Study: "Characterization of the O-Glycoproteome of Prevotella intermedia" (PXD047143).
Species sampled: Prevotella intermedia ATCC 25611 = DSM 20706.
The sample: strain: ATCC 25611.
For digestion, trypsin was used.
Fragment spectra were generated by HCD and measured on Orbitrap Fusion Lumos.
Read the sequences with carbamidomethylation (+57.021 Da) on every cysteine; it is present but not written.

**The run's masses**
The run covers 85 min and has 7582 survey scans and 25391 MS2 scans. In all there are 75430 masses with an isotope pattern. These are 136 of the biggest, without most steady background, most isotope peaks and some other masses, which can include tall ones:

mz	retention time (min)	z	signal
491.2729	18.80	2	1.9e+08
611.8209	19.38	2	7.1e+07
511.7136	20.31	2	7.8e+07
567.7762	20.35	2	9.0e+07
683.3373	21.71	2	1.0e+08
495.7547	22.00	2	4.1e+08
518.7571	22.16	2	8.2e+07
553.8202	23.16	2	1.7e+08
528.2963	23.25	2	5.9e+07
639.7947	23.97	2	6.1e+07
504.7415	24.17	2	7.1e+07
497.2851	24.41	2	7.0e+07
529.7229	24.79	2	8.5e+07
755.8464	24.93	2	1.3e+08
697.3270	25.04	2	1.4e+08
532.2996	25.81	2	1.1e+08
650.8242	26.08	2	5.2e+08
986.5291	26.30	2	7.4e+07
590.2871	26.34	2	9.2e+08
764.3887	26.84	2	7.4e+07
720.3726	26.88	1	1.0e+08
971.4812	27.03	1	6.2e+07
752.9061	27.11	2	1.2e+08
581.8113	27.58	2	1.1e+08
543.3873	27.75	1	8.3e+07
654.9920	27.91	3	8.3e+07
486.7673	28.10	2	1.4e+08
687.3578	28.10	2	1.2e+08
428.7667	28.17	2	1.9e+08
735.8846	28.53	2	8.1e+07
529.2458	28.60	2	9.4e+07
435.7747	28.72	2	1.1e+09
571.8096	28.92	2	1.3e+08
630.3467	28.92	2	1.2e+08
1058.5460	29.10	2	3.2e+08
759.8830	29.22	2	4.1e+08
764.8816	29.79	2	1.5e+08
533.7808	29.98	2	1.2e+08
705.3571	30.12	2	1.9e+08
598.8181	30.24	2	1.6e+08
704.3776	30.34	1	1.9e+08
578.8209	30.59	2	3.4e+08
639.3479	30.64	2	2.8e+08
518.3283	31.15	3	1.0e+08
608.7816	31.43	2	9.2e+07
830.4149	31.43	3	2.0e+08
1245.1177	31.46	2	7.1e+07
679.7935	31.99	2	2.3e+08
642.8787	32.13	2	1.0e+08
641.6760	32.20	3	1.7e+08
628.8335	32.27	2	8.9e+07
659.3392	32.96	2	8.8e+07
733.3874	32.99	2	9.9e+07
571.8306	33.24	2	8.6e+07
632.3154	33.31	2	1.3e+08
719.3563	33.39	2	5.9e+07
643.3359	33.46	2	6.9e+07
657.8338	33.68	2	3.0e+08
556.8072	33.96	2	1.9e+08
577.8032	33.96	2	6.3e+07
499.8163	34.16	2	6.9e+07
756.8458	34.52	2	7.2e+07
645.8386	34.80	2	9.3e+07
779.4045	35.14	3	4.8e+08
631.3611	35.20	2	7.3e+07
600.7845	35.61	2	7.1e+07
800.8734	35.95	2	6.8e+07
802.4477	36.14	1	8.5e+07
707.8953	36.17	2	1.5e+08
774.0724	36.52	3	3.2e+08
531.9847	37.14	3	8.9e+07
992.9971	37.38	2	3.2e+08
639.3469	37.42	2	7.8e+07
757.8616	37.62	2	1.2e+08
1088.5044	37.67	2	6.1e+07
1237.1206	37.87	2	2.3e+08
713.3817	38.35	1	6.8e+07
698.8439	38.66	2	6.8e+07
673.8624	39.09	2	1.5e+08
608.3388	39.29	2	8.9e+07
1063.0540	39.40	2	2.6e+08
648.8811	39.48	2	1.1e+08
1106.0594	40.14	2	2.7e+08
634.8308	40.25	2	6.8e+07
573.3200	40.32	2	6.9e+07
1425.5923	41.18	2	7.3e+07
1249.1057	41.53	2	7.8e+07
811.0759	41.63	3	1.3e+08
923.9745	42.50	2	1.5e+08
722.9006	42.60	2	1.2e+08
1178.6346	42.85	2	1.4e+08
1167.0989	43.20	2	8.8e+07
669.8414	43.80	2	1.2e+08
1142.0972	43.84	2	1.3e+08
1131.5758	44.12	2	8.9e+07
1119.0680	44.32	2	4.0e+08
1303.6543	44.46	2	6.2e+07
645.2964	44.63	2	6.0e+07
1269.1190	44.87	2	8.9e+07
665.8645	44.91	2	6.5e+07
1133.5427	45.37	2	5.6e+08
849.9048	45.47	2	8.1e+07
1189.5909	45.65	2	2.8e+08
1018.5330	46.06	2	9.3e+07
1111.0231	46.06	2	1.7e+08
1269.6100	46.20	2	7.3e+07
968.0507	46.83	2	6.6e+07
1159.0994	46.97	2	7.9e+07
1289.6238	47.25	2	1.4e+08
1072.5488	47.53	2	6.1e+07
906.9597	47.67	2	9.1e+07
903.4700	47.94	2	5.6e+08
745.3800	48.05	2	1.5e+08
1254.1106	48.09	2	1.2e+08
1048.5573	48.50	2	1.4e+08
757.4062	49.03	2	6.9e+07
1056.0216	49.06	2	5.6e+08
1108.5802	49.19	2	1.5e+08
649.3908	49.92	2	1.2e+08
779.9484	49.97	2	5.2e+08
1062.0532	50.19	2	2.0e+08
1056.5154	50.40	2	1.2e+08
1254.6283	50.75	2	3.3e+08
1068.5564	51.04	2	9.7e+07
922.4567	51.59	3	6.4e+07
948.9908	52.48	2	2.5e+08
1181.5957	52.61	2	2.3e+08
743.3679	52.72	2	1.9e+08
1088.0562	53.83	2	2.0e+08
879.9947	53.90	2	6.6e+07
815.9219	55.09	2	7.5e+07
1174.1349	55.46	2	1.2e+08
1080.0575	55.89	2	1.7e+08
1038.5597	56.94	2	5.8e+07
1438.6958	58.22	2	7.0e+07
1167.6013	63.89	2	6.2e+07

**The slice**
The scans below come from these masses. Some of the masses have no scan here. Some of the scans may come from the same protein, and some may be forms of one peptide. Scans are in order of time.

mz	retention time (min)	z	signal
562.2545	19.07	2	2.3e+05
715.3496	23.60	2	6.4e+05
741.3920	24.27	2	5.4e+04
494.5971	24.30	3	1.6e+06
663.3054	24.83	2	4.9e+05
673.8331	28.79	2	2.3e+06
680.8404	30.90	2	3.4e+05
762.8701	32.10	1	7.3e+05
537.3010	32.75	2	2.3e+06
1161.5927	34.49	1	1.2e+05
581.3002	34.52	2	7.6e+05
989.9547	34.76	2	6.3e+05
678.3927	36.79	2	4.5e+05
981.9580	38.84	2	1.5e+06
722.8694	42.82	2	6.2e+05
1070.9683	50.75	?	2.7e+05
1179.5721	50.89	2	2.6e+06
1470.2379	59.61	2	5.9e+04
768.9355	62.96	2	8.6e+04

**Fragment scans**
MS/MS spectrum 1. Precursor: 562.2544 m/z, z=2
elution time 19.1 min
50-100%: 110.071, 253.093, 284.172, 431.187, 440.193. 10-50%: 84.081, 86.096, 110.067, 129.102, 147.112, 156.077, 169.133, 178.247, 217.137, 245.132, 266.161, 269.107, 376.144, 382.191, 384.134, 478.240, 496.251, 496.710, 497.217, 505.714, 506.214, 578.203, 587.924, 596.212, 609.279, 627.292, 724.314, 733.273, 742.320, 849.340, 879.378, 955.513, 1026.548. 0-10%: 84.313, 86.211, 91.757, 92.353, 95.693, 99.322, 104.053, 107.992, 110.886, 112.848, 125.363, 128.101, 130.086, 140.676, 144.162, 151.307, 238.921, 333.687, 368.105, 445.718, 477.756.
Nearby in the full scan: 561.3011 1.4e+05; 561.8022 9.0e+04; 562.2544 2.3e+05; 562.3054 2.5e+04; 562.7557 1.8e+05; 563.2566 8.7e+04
Assignment: IMHDMPDHK
Probability correct: 0.99
Next best: none found
Ions assigned: 147.112 -> y1, 284.172 -> y2, 496.251 -> y4, 627.292 -> y5, 742.320 -> y6, 879.378 -> y7, 440.193 -> y7^2+, 505.714 -> y8^2+, 245.132 -> b2, 382.191 -> b3, 497.217 -> b4, 129.102 -> y1-H2O, 130.086 -> y1-NH3, 266.161 -> y2-H2O, 478.240 -> y4-H2O, 609.279 -> y5-H2O, 724.314 -> y6-H2O, 431.187 -> y7-H2O^2+, 496.710 -> y8-H2O^2+, 217.137 -> a2, 253.093 -> internal HD, 269.107 -> internal MH, 384.134 -> internal MHD, 84.081 -> immonium K-NH3, 86.096 -> immonium L/I, 104.053 -> immonium M, 110.071 -> immonium H

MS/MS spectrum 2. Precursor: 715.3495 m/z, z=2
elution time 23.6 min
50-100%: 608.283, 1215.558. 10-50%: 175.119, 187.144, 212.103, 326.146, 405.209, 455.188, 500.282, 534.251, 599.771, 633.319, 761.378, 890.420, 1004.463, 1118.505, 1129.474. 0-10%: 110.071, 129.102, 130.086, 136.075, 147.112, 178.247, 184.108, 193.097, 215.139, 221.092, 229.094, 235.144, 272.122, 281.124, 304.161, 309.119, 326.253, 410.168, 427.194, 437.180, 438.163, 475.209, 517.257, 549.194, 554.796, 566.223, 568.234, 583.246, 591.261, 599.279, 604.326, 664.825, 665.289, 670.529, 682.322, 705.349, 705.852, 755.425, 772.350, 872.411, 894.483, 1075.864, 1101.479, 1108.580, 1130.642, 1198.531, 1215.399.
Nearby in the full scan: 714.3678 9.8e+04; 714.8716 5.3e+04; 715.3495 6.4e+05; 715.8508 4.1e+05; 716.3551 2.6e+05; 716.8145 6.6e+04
Assignment: TLPNNEQVETER
Probability correct: 0.99
Next best: none found
Ions assigned: 175.119 -> y1, 304.161 -> y2, 405.209 -> y3, 534.251 -> y4, 633.319 -> y5, 761.378 -> y6, 890.420 -> y7, 1004.463 -> y8, 1118.505 -> y9, 1215.558 -> y10, 608.283 -> y10^2+, 664.825 -> y11^2+, 215.139 -> b2, 872.411 -> y7-H2O, 1101.479 -> y9-NH3, 1198.531 -> y10-NH3, 599.279 -> y10-H2O^2+, 599.771 -> y10-NH3^2+, 187.144 -> a2, 184.108 -> internal PN-CO, 212.103 -> internal PN, 229.094 -> internal NN, 326.146 -> internal PNN, 455.188 -> internal PNNE, 583.246 -> internal PNNEQ

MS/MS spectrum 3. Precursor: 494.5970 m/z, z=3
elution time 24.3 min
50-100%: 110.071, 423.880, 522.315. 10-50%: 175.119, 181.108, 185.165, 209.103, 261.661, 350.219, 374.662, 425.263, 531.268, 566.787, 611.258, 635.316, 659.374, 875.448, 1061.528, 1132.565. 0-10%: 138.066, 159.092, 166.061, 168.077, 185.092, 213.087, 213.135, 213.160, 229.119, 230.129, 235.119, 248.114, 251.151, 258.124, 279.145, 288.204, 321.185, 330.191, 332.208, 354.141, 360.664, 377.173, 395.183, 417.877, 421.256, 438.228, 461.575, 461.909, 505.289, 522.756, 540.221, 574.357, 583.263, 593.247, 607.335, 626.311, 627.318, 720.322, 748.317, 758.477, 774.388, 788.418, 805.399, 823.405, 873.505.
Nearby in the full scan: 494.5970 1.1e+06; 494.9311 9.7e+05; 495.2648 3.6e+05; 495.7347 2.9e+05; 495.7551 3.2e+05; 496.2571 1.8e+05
Assignment: VIHAWSEHPHLR
Probability correct: 0.99
Next best: none found
Ions assigned: 175.119 -> y1, 288.204 -> y2, 425.263 -> y3, 213.135 -> y3^2+, 522.315 -> y4, 261.661 -> y4^2+, 659.374 -> y5, 330.191 -> y5^2+, 788.418 -> y6, 875.448 -> y7, 438.228 -> y7^2+, 1061.528 -> y8, 531.268 -> y8^2+, 1132.565 -> y9, 566.787 -> y9^2+, 635.316 -> y10^2+, 423.880 -> y10^3+, 461.575 -> y11^3+, 213.160 -> b2, 350.219 -> b3, 421.256 -> b4, 607.335 -> b5, 823.405 -> b7, 505.289 -> y4-NH3, 522.756 -> y8-NH3^2+, 626.311 -> y10-H2O^2+, 332.208 -> b3-H2O, 805.399 -> b7-H2O, 185.165 -> a2, 181.108 -> internal HA-CO, 209.103 -> internal HA, 230.129 -> internal AW-CO, 235.119 -> internal HP, 251.151 -> internal IH, 258.124 -> internal AW, 354.141 -> internal SEH, 395.183 -> internal HAW, 540.221 -> internal WSEH, 110.071 -> immonium H, 159.092 -> immonium W, 461.909 -> y11^3+ isotope

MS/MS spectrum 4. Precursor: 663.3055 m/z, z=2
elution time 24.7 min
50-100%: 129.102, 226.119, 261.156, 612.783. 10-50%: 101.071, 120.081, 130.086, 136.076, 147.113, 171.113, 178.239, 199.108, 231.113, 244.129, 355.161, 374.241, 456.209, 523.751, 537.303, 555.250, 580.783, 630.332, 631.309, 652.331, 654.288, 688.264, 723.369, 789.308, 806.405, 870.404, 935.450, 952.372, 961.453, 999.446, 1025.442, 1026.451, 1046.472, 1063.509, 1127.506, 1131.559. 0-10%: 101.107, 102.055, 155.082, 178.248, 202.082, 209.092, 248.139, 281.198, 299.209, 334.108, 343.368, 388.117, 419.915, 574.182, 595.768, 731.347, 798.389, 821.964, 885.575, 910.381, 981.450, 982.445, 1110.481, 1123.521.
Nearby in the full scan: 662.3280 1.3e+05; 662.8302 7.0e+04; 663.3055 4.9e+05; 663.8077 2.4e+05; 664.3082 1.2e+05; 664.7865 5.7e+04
Assignment: TPQEM[Oxidation]ADYLNK
Probability correct: 0.99
Next best: none found
Ions assigned: 147.113 -> y1, 261.156 -> y2, 374.241 -> y3, 537.303 -> y4, 652.331 -> y5, 723.369 -> y6, 870.404 -> y7, 999.446 -> y8, 1127.506 -> y9, 612.783 -> y10^2+, 199.108 -> b2, 456.209 -> b4, 789.308 -> b7, 952.372 -> b8, 129.102 -> y1-H2O, 130.086 -> y1-NH3, 244.129 -> y2-NH3, 806.405 -> y7-CH4SO, 935.450 -> y8-CH4SO, 1063.509 -> y9-CH4SO, 1110.481 -> y9-NH3, 555.250 -> y9-H2O^2+, 580.783 -> y10-CH4SO^2+, 171.113 -> a2, 631.309 -> precursor-CH4SO^2+, 226.119 -> internal PQ, 334.108 -> internal M[Oxidation]AD, 355.161 -> internal PQE, 688.264 -> internal PQEM[Oxidation]AD, 101.071 -> immonium Q, 101.107 -> immonium K, 102.055 -> immonium E, 136.076 -> immonium Y

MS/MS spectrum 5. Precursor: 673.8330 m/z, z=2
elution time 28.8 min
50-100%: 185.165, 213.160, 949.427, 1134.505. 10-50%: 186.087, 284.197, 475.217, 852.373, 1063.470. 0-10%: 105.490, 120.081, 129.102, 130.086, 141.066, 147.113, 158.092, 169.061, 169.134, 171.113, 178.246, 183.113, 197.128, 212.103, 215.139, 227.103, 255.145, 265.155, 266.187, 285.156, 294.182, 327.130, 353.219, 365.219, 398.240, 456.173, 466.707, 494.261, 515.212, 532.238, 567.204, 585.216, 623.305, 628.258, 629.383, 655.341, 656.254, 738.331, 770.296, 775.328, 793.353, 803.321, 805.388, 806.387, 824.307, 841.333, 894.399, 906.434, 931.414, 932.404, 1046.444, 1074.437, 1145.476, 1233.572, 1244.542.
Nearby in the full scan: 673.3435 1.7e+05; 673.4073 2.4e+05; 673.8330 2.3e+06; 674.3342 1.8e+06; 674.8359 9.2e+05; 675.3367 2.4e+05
Assignment: LVANPNDEEAFK
Probability correct: 0.99
Next best: none found
Ions assigned: 147.113 -> y1, 294.182 -> y2, 365.219 -> y3, 494.261 -> y4, 623.305 -> y5, 738.331 -> y6, 852.373 -> y7, 949.427 -> y8, 475.217 -> y8^2+, 1063.470 -> y9, 532.238 -> y9^2+, 1134.505 -> y10, 1233.572 -> y11, 213.160 -> b2, 284.197 -> b3, 398.240 -> b4, 129.102 -> y1-H2O, 130.086 -> y1-NH3, 931.414 -> y8-H2O, 932.404 -> y8-NH3, 466.707 -> y8-NH3^2+, 1046.444 -> y9-NH3, 266.187 -> b3-H2O, 185.165 -> a2, 158.092 -> internal AN-CO, 171.113 -> internal VA, 186.087 -> internal AN, 212.103 -> internal NP, 285.156 -> internal VAN, 327.130 -> internal PND, 456.173 -> internal PNDE, 585.216 -> internal PNDEE, 656.254 -> internal PNDEEA, 120.081 -> immonium F

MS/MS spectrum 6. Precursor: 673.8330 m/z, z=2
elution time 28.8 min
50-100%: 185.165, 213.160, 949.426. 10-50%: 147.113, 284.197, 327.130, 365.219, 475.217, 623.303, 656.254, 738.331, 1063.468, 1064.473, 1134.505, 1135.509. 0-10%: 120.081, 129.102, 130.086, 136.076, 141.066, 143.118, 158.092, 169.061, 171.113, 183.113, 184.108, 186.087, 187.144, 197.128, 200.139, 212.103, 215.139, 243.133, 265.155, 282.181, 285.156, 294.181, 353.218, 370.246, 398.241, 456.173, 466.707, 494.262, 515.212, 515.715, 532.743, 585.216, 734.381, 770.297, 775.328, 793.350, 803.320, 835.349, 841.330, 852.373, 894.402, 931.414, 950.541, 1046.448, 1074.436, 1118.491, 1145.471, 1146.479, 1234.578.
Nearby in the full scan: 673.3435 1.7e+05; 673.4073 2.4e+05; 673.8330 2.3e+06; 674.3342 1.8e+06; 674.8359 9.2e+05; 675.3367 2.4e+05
Same precursor as scan 5 and at about the same time. Recurring here: that scan's y4, y5, y6, y7, y8, y8^2+, y9 and y10.
Assignment: LVANPNDEEAFK
Probability correct: 0.99
Next best: none found
Ions assigned: 147.113 -> y1, 294.181 -> y2, 365.219 -> y3, 494.262 -> y4, 623.303 -> y5, 738.331 -> y6, 852.373 -> y7, 949.426 -> y8, 475.217 -> y8^2+, 1063.468 -> y9, 1134.505 -> y10, 213.160 -> b2, 284.197 -> b3, 398.241 -> b4, 129.102 -> y1-H2O, 130.086 -> y1-NH3, 835.349 -> y7-NH3, 931.414 -> y8-H2O, 466.707 -> y8-NH3^2+, 1046.448 -> y9-NH3, 185.165 -> a2, 370.246 -> a4, 143.118 -> internal VA-CO, 158.092 -> internal AN-CO, 171.113 -> internal VA, 184.108 -> internal NP-CO, 186.087 -> internal AN, 212.103 -> internal NP, 285.156 -> internal VAN, 327.130 -> internal PND, 456.173 -> internal PNDE, 585.216 -> internal PNDEE, 656.254 -> internal PNDEEA, 120.081 -> immonium F, 1064.473 -> y9 isotope, 1135.509 -> y10 isotope

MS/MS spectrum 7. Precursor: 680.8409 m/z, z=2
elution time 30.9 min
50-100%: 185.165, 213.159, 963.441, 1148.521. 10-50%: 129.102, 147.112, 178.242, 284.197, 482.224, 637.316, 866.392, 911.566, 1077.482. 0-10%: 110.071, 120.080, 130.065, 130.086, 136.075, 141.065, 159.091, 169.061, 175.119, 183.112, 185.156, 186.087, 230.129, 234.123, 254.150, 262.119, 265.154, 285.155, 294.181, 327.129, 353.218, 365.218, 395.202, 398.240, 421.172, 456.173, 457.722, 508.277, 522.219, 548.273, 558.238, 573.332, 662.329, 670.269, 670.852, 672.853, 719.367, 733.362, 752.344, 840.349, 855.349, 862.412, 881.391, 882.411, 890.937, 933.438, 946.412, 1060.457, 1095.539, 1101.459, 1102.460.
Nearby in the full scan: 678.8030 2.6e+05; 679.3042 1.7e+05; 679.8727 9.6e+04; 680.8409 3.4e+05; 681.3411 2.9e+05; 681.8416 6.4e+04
Against scan 5, this peptide measures about 14.02 Da heavier. Recurring here: scan 5's b2, b3, b4, y1, y2 and y3. Shifted by that mass: scan 5's y4 to 508.277, y5 to 637.316, y6 to 752.344, y7 to 866.392, y8 to 963.441.
Assignment: LVANPNDEE[Methyl]AFK
Probability correct: 0.85
Next best: LVANPNDE[Methyl]EAFK (confidence 0.05)
The doubt is over which residue is modified.
Ions assigned for the first candidate: 147.112 -> y1, 294.181 -> y2, 365.218 -> y3, 508.277 -> y4, 637.316 -> y5, 752.344 -> y6, 866.392 -> y7, 963.441 -> y8, 482.224 -> y8^2+, 1077.482 -> y9, 1148.521 -> y10, 213.159 -> b2, 284.197 -> b3, 398.240 -> b4, 129.102 -> y1-H2O, 130.086 -> y1-NH3, 946.412 -> y8-NH3, 1060.457 -> y9-NH3, 185.165 -> a2, 186.087 -> internal AN, 285.155 -> internal VAN, 327.129 -> internal PND, 456.173 -> internal PNDE, 670.269 -> internal PNDEE[Methyl]A, 120.080 -> immonium F

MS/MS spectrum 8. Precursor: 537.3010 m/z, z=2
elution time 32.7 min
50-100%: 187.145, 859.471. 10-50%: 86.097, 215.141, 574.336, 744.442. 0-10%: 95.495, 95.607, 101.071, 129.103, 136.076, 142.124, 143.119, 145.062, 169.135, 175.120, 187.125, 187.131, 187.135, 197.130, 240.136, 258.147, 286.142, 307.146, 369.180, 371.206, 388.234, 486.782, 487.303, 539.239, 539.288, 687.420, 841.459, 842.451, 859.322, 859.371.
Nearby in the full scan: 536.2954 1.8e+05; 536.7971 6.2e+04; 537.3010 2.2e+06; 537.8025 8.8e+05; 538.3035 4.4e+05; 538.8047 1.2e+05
Assignment: TLN[Deamidated]GISVNVR
Probability correct: 0.99
Next best: none found
Ions assigned: 175.120 -> y1, 388.234 -> y3, 487.303 -> y4, 574.336 -> y5, 687.420 -> y6, 744.442 -> y7, 859.471 -> y8, 486.782 -> y9^2+, 215.141 -> b2, 371.206 -> y3-NH3, 841.459 -> y8-H2O, 842.451 -> y8-NH3, 197.130 -> b2-H2O, 369.180 -> b4-H2O, 187.145 -> a2, 240.136 -> internal GIS-H2O, 258.147 -> internal GIS, 286.142 -> internal LN[Deamidated]G, 86.097 -> immonium L/I

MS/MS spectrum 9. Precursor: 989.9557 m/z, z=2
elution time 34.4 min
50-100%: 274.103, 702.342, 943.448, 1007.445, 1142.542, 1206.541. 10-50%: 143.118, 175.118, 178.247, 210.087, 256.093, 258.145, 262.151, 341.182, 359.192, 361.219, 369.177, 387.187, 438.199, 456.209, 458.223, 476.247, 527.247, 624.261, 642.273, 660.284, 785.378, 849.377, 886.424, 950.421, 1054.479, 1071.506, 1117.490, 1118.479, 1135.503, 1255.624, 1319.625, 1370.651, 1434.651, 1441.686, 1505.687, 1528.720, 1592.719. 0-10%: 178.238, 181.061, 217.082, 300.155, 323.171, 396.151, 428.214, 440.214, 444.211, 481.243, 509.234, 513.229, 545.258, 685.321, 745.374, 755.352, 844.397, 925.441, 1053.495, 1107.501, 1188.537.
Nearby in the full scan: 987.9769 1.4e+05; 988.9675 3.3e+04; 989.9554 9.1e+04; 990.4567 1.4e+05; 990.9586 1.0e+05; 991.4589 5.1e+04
Assignment: ESGISADLAQGTM[Oxidation]PEDVSR
Probability correct: 0.99
Next best: none found
Ions assigned: 175.118 -> y1, 262.151 -> y2, 361.219 -> y3, 476.247 -> y4, 702.342 -> y6, 849.377 -> y7, 950.421 -> y8, 1007.445 -> y9, 1135.503 -> y10, 1206.541 -> y11, 1319.625 -> y12, 1434.651 -> y13, 1505.687 -> y14, 1592.719 -> y15, 925.441 -> y18^2+, 217.082 -> b2, 274.103 -> b3, 387.187 -> b4, 545.258 -> b6, 660.284 -> b7, 844.397 -> b9, 685.321 -> y6-NH3, 785.378 -> y7-CH4SO, 886.424 -> y8-CH4SO, 943.448 -> y9-CH4SO, 1071.506 -> y10-CH4SO, 1117.490 -> y10-H2O, 1118.479 -> y10-NH3, 1142.542 -> y11-CH4SO, 1188.537 -> y11-H2O, 1255.624 -> y12-CH4SO, 1370.651 -> y13-CH4SO, 1441.686 -> y14-CH4SO, 1528.720 -> y15-CH4SO, 256.093 -> b3-H2O, 369.177 -> b4-H2O, 456.209 -> b5-H2O, 527.247 -> b6-H2O, 642.273 -> b7-H2O, 755.352 -> b8-H2O, 359.192 -> a4, 258.145 -> internal SGI, 300.155 -> internal ADL, 428.214 -> internal DLAQ

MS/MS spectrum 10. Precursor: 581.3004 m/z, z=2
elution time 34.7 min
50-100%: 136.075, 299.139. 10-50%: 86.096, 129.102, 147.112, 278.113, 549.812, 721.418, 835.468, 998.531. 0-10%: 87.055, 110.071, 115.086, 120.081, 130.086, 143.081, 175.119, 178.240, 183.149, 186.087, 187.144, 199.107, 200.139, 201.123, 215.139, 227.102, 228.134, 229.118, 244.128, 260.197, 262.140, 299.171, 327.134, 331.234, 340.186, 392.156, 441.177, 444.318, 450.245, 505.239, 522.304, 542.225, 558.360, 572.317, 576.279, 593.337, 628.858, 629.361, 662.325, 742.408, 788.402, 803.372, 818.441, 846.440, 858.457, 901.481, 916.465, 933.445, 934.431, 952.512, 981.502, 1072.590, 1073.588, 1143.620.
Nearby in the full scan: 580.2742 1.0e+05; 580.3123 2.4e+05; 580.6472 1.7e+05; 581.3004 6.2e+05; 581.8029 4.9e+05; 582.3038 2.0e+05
Assignment: YYNYNLALK
Probability correct: 0.99
Next best: none found
Ions assigned: 147.112 -> y1, 260.197 -> y2, 331.234 -> y3, 444.318 -> y4, 558.360 -> y5, 721.418 -> y6, 835.468 -> y7, 998.531 -> y8, 327.134 -> b2, 441.177 -> b3, 129.102 -> y1-H2O, 130.086 -> y1-NH3, 818.441 -> y7-NH3, 981.502 -> y8-NH3, 299.139 -> a2, 200.139 -> internal NL-CO, 228.134 -> internal NL, 278.113 -> internal YN, 299.171 -> internal NLA, 392.156 -> internal NYN, 505.239 -> internal NYNL, 86.096 -> immonium L/I, 87.055 -> immonium N, 136.075 -> immonium Y
Probable second peptide in the scan: AANPELATLHQATVFR, 3+, precursor 580.31. Ions: 143.081 -> b2, 175.119 -> y1, 522.304 -> y4, 593.337 -> y5, 858.457 -> y7, 1072.590 -> y9, 1143.620 -> y10

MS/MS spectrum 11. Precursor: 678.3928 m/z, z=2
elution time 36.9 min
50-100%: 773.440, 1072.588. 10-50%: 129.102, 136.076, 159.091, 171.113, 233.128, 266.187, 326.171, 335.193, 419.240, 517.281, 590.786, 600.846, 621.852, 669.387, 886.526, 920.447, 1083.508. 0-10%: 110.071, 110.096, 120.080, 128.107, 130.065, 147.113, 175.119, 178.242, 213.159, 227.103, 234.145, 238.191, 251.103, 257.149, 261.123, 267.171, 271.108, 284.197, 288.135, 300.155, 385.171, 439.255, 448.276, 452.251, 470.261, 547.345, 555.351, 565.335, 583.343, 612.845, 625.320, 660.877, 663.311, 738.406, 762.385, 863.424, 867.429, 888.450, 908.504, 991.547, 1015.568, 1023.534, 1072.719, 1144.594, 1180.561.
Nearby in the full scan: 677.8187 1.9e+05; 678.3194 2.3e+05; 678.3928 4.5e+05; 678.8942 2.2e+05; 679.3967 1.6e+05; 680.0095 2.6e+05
Assignment: [Acetyl]-LKGEIPEVITSK
Probability correct: 0.80
Next best: something else (confidence 0.20)
Ions assigned: 147.113 -> y1, 234.145 -> y2, 335.193 -> y3, 448.276 -> y4, 547.345 -> y5, 773.440 -> y7, 886.526 -> y8, 1015.568 -> y9, 1072.588 -> y10, 600.846 -> y11^2+, 284.197 -> b2, 470.261 -> b4, 583.343 -> b5, 908.504 -> b8, 129.102 -> y1-H2O, 266.187 -> b2-H2O, 267.171 -> b2-NH3, 452.251 -> b4-H2O, 565.335 -> b5-H2O, 128.107 -> a1, 555.351 -> a5, 669.387 -> precursor-H2O^2+, 213.159 -> internal VI, 227.103 -> internal PE, 300.155 -> internal GEI, 326.171 -> internal PEV, 439.255 -> internal IPEV

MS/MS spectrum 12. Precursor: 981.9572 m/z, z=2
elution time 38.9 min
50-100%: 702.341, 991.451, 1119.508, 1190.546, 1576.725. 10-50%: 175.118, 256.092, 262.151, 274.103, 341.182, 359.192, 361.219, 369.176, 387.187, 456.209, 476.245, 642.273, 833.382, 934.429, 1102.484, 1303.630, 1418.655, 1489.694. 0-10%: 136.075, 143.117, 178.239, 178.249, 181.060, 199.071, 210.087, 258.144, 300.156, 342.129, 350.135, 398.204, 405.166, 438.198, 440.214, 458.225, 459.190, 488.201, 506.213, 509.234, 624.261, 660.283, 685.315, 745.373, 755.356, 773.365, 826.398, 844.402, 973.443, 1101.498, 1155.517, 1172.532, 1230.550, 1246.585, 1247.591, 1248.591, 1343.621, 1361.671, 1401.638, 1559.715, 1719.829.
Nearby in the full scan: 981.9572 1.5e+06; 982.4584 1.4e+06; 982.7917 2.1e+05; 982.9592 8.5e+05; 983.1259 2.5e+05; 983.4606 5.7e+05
Compared with scan 9, the neutral mass is about 16.00 Da lighter. The peaks in common include scan 9's b4, b7, b9, y1, y2, y3, y4 and y6. Shifted by that mass: scan 9's y7 to 833.382, y8 to 934.429, y9 to 991.451, y10 to 1119.508, y11 to 1190.546.
Assignment: ESGISADLAQGTMPEDVSR
Probability correct: 0.99
Next best: none found
Ions assigned: 175.118 -> y1, 262.151 -> y2, 361.219 -> y3, 476.245 -> y4, 702.341 -> y6, 833.382 -> y7, 934.429 -> y8, 991.451 -> y9, 1119.508 -> y10, 1190.546 -> y11, 1303.630 -> y12, 1418.655 -> y13, 1489.694 -> y14, 1576.725 -> y15, 274.103 -> b3, 387.187 -> b4, 660.283 -> b7, 773.365 -> b8, 844.402 -> b9, 685.315 -> y6-NH3, 1101.498 -> y10-H2O, 1102.484 -> y10-NH3, 1172.532 -> y11-H2O, 1401.638 -> y13-NH3, 199.071 -> b2-H2O, 256.092 -> b3-H2O, 369.176 -> b4-H2O, 456.209 -> b5-H2O, 642.273 -> b7-H2O, 755.356 -> b8-H2O, 826.398 -> b9-H2O, 359.192 -> a4, 745.373 -> a8, 973.443 -> precursor-NH3^2+, 258.144 -> internal SGI, 300.156 -> internal ADL, 342.129 -> internal PED, 459.190 -> internal TMPE

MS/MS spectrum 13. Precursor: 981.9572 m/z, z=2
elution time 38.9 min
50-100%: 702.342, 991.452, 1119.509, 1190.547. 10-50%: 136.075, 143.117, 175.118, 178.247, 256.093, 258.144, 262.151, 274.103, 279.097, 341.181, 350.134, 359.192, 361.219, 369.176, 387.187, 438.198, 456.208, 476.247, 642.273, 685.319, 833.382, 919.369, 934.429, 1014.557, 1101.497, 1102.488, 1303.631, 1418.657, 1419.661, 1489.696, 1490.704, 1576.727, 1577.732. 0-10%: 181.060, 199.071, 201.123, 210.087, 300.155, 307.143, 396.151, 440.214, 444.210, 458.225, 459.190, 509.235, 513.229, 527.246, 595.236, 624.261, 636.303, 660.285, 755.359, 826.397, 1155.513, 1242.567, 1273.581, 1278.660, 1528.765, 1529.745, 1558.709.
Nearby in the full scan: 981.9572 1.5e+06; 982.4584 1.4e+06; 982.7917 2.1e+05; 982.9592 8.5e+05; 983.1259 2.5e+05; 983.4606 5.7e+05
The same precursor as scan 12 and at about the same time. The peaks in common include scan 12's y8, y9, y10, y11, y12, y13, y14 and y15.
Assignment: ESGISADLAQGTMPEDVSR
Probability correct: 0.99
Next best: none found
Ions assigned: 175.118 -> y1, 262.151 -> y2, 361.219 -> y3, 476.247 -> y4, 702.342 -> y6, 833.382 -> y7, 934.429 -> y8, 991.452 -> y9, 1119.509 -> y10, 1190.547 -> y11, 1303.631 -> y12, 1418.657 -> y13, 1489.696 -> y14, 1576.727 -> y15, 274.103 -> b3, 387.187 -> b4, 660.285 -> b7, 685.319 -> y6-NH3, 1101.497 -> y10-H2O, 1102.488 -> y10-NH3, 1558.709 -> y15-H2O, 199.071 -> b2-H2O, 256.093 -> b3-H2O, 369.176 -> b4-H2O, 456.208 -> b5-H2O, 527.246 -> b6-H2O, 642.273 -> b7-H2O, 755.359 -> b8-H2O, 826.397 -> b9-H2O, 359.192 -> a4, 201.123 -> internal IS, 258.144 -> internal SGI, 300.155 -> internal ADL, 459.190 -> internal TMPE, 1419.661 -> y13 isotope, 1490.704 -> y14 isotope, 1577.732 -> y15 isotope

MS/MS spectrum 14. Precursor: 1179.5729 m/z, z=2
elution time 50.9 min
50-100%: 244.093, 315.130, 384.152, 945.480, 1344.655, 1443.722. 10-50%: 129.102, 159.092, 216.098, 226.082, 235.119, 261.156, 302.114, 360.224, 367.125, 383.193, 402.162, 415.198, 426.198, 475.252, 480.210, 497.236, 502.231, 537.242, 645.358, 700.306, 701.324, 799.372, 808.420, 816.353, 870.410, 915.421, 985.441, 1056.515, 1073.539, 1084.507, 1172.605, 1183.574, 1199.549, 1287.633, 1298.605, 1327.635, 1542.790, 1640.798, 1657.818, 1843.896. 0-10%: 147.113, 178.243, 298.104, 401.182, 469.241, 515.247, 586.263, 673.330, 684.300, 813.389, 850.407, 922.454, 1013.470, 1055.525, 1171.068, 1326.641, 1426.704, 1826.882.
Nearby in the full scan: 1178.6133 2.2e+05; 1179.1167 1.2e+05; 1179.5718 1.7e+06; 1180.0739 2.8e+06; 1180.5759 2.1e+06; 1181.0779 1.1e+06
Assignment: NEASLWDVVGDVQHYGLDVNK
Probability correct: 0.99
Next best: none found
Ions assigned: 147.113 -> y1, 261.156 -> y2, 360.224 -> y3, 475.252 -> y4, 645.358 -> y6, 808.420 -> y7, 945.480 -> y8, 1073.539 -> y9, 1172.605 -> y10, 1287.633 -> y11, 1344.655 -> y12, 1443.722 -> y13, 1542.790 -> y14, 1657.818 -> y15, 1843.896 -> y16, 922.454 -> y16^2+, 244.093 -> b2, 315.130 -> b3, 402.162 -> b4, 515.247 -> b5, 701.324 -> b6, 816.353 -> b7, 915.421 -> b8, 129.102 -> y1-H2O, 1055.525 -> y9-H2O, 1056.515 -> y9-NH3, 1326.641 -> y12-H2O, 1327.635 -> y12-NH3, 1426.704 -> y13-NH3, 1640.798 -> y15-NH3, 1826.882 -> y16-NH3, 226.082 -> b2-H2O, 298.104 -> b3-NH3, 384.152 -> b4-H2O, 497.236 -> b5-H2O, 684.300 -> b6-NH3, 216.098 -> a2, 673.330 -> a6, 1171.068 -> precursor-NH3^2+, 302.114 -> internal WD, 401.182 -> internal WDV, 415.198 -> internal LWD, 502.231 -> internal SLWD, 159.092 -> immonium W

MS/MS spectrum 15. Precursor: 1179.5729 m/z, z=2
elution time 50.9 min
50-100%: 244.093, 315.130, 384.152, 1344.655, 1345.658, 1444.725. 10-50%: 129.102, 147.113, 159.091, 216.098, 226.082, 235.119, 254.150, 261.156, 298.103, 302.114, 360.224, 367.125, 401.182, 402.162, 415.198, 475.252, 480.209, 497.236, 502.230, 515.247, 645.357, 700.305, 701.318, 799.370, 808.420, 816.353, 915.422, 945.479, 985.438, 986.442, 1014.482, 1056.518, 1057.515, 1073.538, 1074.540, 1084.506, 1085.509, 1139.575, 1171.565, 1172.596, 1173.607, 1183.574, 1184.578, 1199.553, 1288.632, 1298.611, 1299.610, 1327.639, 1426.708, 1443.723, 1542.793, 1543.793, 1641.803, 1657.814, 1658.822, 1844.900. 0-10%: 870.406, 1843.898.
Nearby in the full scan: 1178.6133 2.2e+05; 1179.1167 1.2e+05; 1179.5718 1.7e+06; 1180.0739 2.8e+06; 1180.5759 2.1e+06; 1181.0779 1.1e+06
Same precursor as scan 14 and at about the same time. Recurring here: that scan's y8, y9, y10, y12, y13, y14, y15 and y16.
Assignment: NEASLWDVVGDVQHYGLDVNK
Probability correct: 0.99
Next best: none found
Ions assigned: 147.113 -> y1, 261.156 -> y2, 360.224 -> y3, 475.252 -> y4, 645.357 -> y6, 808.420 -> y7, 945.479 -> y8, 1073.538 -> y9, 1172.596 -> y10, 1344.655 -> y12, 1443.723 -> y13, 1542.793 -> y14, 1657.814 -> y15, 1843.898 -> y16, 244.093 -> b2, 315.130 -> b3, 402.162 -> b4, 515.247 -> b5, 816.353 -> b7, 915.422 -> b8, 1014.482 -> b9, 129.102 -> y1-H2O, 1056.518 -> y9-NH3, 1327.639 -> y12-NH3, 1426.708 -> y13-NH3, 226.082 -> b2-H2O, 298.103 -> b3-NH3, 384.152 -> b4-H2O, 497.236 -> b5-H2O, 216.098 -> a2, 302.114 -> internal WD, 401.182 -> internal WDV, 415.198 -> internal LWD, 502.230 -> internal SLWD, 159.091 -> immonium W, 1057.515 -> y9-NH3 isotope, 1074.540 -> y9 isotope, 1173.607 -> y10 isotope

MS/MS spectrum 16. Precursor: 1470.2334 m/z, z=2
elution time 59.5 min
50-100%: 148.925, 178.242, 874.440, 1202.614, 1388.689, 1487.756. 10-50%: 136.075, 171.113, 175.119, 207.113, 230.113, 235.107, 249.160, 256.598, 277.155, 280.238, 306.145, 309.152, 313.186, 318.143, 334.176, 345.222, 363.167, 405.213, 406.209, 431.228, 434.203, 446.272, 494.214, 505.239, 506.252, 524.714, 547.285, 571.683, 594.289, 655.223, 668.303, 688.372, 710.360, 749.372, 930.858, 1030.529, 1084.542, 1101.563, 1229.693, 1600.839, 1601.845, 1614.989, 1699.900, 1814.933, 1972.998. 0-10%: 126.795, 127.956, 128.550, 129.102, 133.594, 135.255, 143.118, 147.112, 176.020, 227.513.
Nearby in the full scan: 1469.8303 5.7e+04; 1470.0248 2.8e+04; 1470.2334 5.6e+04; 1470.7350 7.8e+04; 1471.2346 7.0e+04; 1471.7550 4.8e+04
Assignment: YIGAYAAAMGGVDVIVWTAGVGENQTGLR
Probability correct: 0.99
Next best: none found
Ions assigned: 175.119 -> y1, 345.222 -> y3, 446.272 -> y4, 688.372 -> y6, 874.440 -> y8, 1030.529 -> y10, 1101.563 -> y11, 1202.614 -> y12, 1388.689 -> y13, 1487.756 -> y14, 1600.839 -> y15, 1699.900 -> y16, 1814.933 -> y17, 277.155 -> b2, 334.176 -> b3, 405.213 -> b4, 1084.542 -> y11-NH3, 249.160 -> a2, 143.118 -> internal IG-CO, 171.113 -> internal IG, 207.113 -> internal AY-CO, 230.113 -> internal QT, 235.107 -> internal AY, 306.145 -> internal AYA, 363.167 -> internal GAYA, 136.075 -> immonium Y, 1601.845 -> y15 isotope

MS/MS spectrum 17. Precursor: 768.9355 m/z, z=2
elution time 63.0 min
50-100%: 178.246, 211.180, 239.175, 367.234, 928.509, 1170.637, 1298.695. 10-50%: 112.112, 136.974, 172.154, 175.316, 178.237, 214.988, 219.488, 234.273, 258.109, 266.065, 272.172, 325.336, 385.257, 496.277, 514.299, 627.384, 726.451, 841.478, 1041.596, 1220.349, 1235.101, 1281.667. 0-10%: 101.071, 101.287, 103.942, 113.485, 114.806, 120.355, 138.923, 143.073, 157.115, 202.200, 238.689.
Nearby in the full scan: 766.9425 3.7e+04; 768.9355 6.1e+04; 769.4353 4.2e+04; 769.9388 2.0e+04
Assignment: [Delta:H(2)C(2)]-VLQEISDVLEIPR
Probability correct: 0.85
Next best: something else (confidence 0.15)
Ions assigned: 272.172 -> y2, 385.257 -> y3, 514.299 -> y4, 627.384 -> y5, 726.451 -> y6, 841.478 -> y7, 928.509 -> y8, 1041.596 -> y9, 1170.637 -> y10, 1298.695 -> y11, 239.175 -> b2, 367.234 -> b3, 496.277 -> b4, 1281.667 -> y11-NH3, 211.180 -> a2, 258.109 -> internal QE, 101.071 -> immonium Q

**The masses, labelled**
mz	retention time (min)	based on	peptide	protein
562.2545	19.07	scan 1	IMHDMPDHK	ackA
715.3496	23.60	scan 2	TLPNNEQVETER	AAA family ATPase (A0A2D3N8R8)
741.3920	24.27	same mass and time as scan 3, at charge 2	VIHAWSEHPHLR	AAA family ATPase (A0A2D3N8R8)
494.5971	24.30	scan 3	VIHAWSEHPHLR	AAA family ATPase (A0A2D3N8R8)
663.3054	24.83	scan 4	TPQEM[Oxidation]ADYLNK	ackA
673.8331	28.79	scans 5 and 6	LVANPNDEEAFK	DNA 3'-5' helicase (A0A2D3NAJ9)
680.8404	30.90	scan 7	LVANPNDEE[Methyl]AFK (site uncertain)	DNA 3'-5' helicase (A0A2D3NAJ9)
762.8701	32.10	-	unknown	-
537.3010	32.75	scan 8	TLN[Deamidated]GISVNVR	AAA family ATPase (A0A2D3N8R8)
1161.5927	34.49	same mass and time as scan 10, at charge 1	YYNYNLALK	AAA family ATPase (A0A2D3N8R8)
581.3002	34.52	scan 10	YYNYNLALK	AAA family ATPase (A0A2D3N8R8)
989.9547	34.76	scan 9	ESGISADLAQGTM[Oxidation]PEDVSR	DNA 3'-5' helicase (A0A2D3NAJ9)
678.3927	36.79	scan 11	[Acetyl]-LKGEIPEVITSK (uncertain)	AAA family ATPase (A0A2D3N8R8), if the peptide is right
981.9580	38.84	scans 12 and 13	ESGISADLAQGTMPEDVSR	DNA 3'-5' helicase (A0A2D3NAJ9)
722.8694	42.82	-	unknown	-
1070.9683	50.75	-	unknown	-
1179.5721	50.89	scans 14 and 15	NEASLWDVVGDVQHYGLDVNK	DNA 3'-5' helicase (A0A2D3NAJ9)
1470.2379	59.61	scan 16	YIGAYAAAMGGVDVIVWTAGVGENQTGLR	ackA
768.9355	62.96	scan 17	[Delta:H(2)C(2)]-VLQEISDVLEIPR	AAA family ATPase (A0A2D3N8R8)

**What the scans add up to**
- Scans 1, 4 and 16: 3 peptides of Acetate kinase (ackA, A0A1P8JJ29). These scans cover residues 53-61, 260-270 and 312-340 of its 401 residues.
- Scans 2, 3, 8, 10 and 17: 5 peptides of AAA family ATPase (CTM50_01085, A0A2D3N8R8). These scans cover residues 163-174, 189-201, 244-253, 258-269 and 348-356 of its 357 residues. Scan 11 may belong here too.
- Scans 5, 6, 7, 9, 12, 13, 14 and 15: 3 peptides of DNA 3'-5' helicase (CTM50_04700, A0A2D3NAJ9). These scans cover residues 411-422, 447-467 and 502-520 of its 811 residues.